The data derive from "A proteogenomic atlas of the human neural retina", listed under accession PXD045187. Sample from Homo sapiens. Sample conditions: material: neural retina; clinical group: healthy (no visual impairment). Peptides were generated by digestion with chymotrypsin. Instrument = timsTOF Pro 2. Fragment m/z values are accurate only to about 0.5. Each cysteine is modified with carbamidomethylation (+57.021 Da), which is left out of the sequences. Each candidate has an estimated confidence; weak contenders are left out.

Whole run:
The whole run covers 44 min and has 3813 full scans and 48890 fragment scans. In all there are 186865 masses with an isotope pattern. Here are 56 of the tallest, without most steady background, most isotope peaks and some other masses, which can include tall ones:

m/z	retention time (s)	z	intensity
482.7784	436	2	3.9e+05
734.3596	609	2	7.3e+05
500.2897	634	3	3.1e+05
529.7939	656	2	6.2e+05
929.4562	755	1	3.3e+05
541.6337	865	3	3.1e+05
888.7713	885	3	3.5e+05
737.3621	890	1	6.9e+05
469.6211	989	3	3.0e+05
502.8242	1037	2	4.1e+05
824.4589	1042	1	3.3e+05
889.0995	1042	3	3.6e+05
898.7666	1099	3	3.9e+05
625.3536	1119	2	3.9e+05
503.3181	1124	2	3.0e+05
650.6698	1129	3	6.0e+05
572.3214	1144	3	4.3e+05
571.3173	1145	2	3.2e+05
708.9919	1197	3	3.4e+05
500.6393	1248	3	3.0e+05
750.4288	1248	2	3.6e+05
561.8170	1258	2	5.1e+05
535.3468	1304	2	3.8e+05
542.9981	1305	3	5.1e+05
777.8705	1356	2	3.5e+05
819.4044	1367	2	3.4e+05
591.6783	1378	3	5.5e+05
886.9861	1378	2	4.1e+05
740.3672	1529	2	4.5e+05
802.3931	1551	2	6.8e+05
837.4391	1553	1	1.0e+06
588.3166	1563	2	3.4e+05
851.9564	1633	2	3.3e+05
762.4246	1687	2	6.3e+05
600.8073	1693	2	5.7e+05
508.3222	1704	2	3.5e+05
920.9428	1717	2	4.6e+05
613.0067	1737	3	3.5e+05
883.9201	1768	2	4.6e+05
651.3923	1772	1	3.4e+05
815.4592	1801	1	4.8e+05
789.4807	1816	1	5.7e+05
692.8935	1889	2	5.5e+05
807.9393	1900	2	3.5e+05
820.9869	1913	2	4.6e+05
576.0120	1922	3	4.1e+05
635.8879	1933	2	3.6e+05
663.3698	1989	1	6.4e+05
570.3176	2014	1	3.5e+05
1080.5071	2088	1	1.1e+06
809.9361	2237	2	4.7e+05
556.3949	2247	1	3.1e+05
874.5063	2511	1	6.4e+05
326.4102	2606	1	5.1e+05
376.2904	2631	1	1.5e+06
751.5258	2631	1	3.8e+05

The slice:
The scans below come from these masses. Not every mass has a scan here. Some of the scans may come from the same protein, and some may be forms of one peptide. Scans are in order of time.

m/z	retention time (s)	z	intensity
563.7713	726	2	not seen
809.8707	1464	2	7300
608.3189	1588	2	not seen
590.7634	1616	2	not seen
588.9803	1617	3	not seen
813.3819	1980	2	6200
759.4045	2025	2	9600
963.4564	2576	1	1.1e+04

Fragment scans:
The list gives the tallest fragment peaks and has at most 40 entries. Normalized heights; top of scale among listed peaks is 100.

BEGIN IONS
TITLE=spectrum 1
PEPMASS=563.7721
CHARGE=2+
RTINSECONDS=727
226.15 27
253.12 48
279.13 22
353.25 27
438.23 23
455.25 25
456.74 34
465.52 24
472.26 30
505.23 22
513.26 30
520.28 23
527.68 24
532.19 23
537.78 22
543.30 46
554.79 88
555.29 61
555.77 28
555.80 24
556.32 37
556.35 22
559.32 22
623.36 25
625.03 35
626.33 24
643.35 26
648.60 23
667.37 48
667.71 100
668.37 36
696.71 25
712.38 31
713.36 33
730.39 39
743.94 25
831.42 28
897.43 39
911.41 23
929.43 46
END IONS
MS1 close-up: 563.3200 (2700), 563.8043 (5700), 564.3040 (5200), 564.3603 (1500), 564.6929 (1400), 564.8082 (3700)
Candidates, best first:
* QTGKDISTNY, strong
Ions assigned: y2-NH3 279.13 | b5-NH3 513.26 | precursor-H2O(2+) 554.79 | b6-NH3 626.33 | b6 643.35 | y6 712.38 | b7-NH3 713.36 | b7 730.39 | b8 831.42 | y8 897.43

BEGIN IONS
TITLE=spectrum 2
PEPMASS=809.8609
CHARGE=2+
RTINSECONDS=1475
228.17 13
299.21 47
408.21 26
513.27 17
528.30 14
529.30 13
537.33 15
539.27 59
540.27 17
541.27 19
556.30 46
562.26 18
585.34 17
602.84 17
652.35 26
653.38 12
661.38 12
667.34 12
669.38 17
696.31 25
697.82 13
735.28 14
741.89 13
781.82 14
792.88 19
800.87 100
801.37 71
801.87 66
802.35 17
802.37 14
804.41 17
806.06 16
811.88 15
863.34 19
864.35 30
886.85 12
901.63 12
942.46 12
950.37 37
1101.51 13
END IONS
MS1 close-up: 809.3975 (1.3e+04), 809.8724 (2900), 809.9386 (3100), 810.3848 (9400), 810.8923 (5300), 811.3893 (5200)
Candidates, best first:
* QVAQELSGEDMHQF, very strong
Ions assigned: b2 228.17 | b3 299.21 | a5 528.30 | b5-NH3 539.27 | b5-NH3 iso1 540.27 | b5 556.30 | y4 562.26 | b6-NH3 652.35 | b6-NH3 iso1 653.38 | b6 669.38 | y12(2+) 696.31 | precursor-H2O(2+) 800.87 | y7 863.34 | b9 942.46 | y8 950.37

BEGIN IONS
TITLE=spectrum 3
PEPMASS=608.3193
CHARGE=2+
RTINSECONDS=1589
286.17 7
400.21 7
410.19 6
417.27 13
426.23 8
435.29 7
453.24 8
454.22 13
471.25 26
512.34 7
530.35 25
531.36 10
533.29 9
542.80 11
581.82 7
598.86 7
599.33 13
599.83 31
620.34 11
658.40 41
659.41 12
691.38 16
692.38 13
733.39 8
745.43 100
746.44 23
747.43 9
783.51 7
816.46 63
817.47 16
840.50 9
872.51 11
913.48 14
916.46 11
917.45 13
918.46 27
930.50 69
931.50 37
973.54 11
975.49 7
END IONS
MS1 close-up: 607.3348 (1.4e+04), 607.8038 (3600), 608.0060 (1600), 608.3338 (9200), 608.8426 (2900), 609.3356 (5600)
Candidates, best first:
* DGLNASQIREL, very strong
Ions assigned: b3 286.17 | y3 417.27 | b5-H2O 453.24 | b5-NH3 454.22 | b5 471.25 | y4-H2O 512.34 | y4 530.35 | y4 iso1 531.36 | b10(2+) 542.80 | precursor-H2O(2+) 599.33 | y5 658.40 | y5 iso1 659.41 | y6 745.43 | y6 iso1 746.44 | y7 816.46 | y7 iso1 817.47 | y8-NH3 913.48 | y8 930.50 | y8 iso1 931.50

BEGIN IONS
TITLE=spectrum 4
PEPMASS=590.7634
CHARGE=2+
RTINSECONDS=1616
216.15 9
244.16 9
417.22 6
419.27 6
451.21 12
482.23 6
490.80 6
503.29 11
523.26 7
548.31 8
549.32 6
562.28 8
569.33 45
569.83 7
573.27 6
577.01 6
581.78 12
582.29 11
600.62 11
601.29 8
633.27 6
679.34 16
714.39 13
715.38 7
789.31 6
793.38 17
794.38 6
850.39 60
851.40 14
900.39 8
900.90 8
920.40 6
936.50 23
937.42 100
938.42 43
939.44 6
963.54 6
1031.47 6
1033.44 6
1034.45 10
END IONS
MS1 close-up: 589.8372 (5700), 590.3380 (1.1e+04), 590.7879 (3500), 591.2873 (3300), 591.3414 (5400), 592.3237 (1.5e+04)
Candidates, best first:
* GWSGNMERIM, very strong
Ions assigned: a2 216.15 | b2 244.16 | y3 419.27 | y4 548.31 | y9(2+) 562.28 | precursor-H2O(2+) 581.78 | b6 633.27 | y5 679.34 | y6 793.38 | y6 iso1 794.38 | y7 850.39 | y7 iso1 851.40 | b8-H2O 900.39 | y8-NH3 920.40 | y8 937.42 | y8 iso1 938.42 | b9 1031.47

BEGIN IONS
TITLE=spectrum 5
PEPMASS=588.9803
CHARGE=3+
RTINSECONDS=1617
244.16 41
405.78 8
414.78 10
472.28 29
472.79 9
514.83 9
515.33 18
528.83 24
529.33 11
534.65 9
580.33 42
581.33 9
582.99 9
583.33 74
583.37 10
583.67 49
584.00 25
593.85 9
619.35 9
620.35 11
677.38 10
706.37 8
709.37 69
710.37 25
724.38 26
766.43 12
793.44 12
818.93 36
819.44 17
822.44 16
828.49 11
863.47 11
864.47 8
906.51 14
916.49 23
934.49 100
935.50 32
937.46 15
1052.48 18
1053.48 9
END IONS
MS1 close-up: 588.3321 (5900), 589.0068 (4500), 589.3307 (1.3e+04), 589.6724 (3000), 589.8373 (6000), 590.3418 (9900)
Candidates, best first:
* KLEKTIDDLEERLY, strong
Ions assigned: b7-H2O(2+) 405.78 | b7(2+) 414.78 | b8(2+) 472.28 | b9(2+) or b13(3+) 528.83 | y4 580.33 | y4 iso1 581.33 | precursor-H2O(3+) 582.99 | y5 709.37 | y5 iso1 710.37 | y13(2+) 818.93 | y6 822.44 | b7 828.49 | y7 937.46 | y8 1052.48 | y8 iso1 1053.48

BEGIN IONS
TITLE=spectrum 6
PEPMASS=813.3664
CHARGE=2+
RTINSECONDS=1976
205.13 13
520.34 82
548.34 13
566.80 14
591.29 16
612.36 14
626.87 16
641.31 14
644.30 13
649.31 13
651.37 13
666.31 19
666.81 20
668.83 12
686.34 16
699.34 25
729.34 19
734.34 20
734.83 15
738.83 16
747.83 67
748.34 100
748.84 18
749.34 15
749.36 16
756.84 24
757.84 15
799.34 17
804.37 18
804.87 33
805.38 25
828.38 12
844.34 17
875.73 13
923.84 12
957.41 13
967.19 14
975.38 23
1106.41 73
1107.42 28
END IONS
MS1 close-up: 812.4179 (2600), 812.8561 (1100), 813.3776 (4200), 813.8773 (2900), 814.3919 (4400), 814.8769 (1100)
Candidates, best first:
* ITDDFHDMMPKYL, very strong
Ions assigned: y4 520.34 | y9(2+) 591.29 | y5 651.37 | b11(2+) 666.31 | b6 729.34 | b12(2+) or y12-H2O(2+) 747.83 | y12(2+) 756.84 | precursor-H2O(2+) 804.37 | b7 844.34 | b8-H2O 957.41 | b8 975.38 | b9 1106.41 | b9 iso1 1107.42

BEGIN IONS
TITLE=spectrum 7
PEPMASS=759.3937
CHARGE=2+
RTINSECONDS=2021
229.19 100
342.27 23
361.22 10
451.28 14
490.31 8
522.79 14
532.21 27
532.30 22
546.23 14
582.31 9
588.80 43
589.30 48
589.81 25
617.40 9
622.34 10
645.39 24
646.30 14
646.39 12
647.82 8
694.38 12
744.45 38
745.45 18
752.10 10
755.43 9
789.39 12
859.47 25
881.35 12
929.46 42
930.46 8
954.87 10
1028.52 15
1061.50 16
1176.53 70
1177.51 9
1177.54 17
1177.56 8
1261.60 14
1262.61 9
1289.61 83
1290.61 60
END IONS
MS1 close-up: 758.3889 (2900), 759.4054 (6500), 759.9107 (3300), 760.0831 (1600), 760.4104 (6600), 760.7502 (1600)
Candidates, best first:
* NFVKGVVDSDDLPL, very strong
Ions assigned: y2 229.19 | y3 342.27 | b3 361.22 | b5 546.23 | b11(2+) 588.80 | a6 617.40 | b6 645.39 | b7 744.45 | b7 iso1 745.45 | b8 859.47 | b9-NH3 929.46 | b9-NH3 iso1 930.46 | b10 1061.50 | b11 1176.53 | b11 iso1 1177.51 | a12 1261.60 | b12 1289.61 | b12 iso1 1290.61

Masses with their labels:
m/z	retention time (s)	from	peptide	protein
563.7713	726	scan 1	QTGKDISTNY	HSP90B1
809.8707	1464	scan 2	QVAQELSGEDMHQF	TSNAX
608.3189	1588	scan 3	DGLNASQIREL	HSP90B1
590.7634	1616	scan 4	GWSGNMERIM	HSP90B1 (or a close relative)
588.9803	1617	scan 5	KLEKTIDDLEERLY	-
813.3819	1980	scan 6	ITDDFHDMMPKYL	HSP90B1
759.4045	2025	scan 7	NFVKGVVDSDDLPL	HSP90B1
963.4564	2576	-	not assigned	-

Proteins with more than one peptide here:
- Scans 1, 3, 4, 6 and 7: 5 peptides of Endoplasmin (HSP90B1, P14625). These scans cover residues 59-69, 418-444, 653-662 and 668-677 of its 803 residues. 1 of the peptides could also come from a close relative.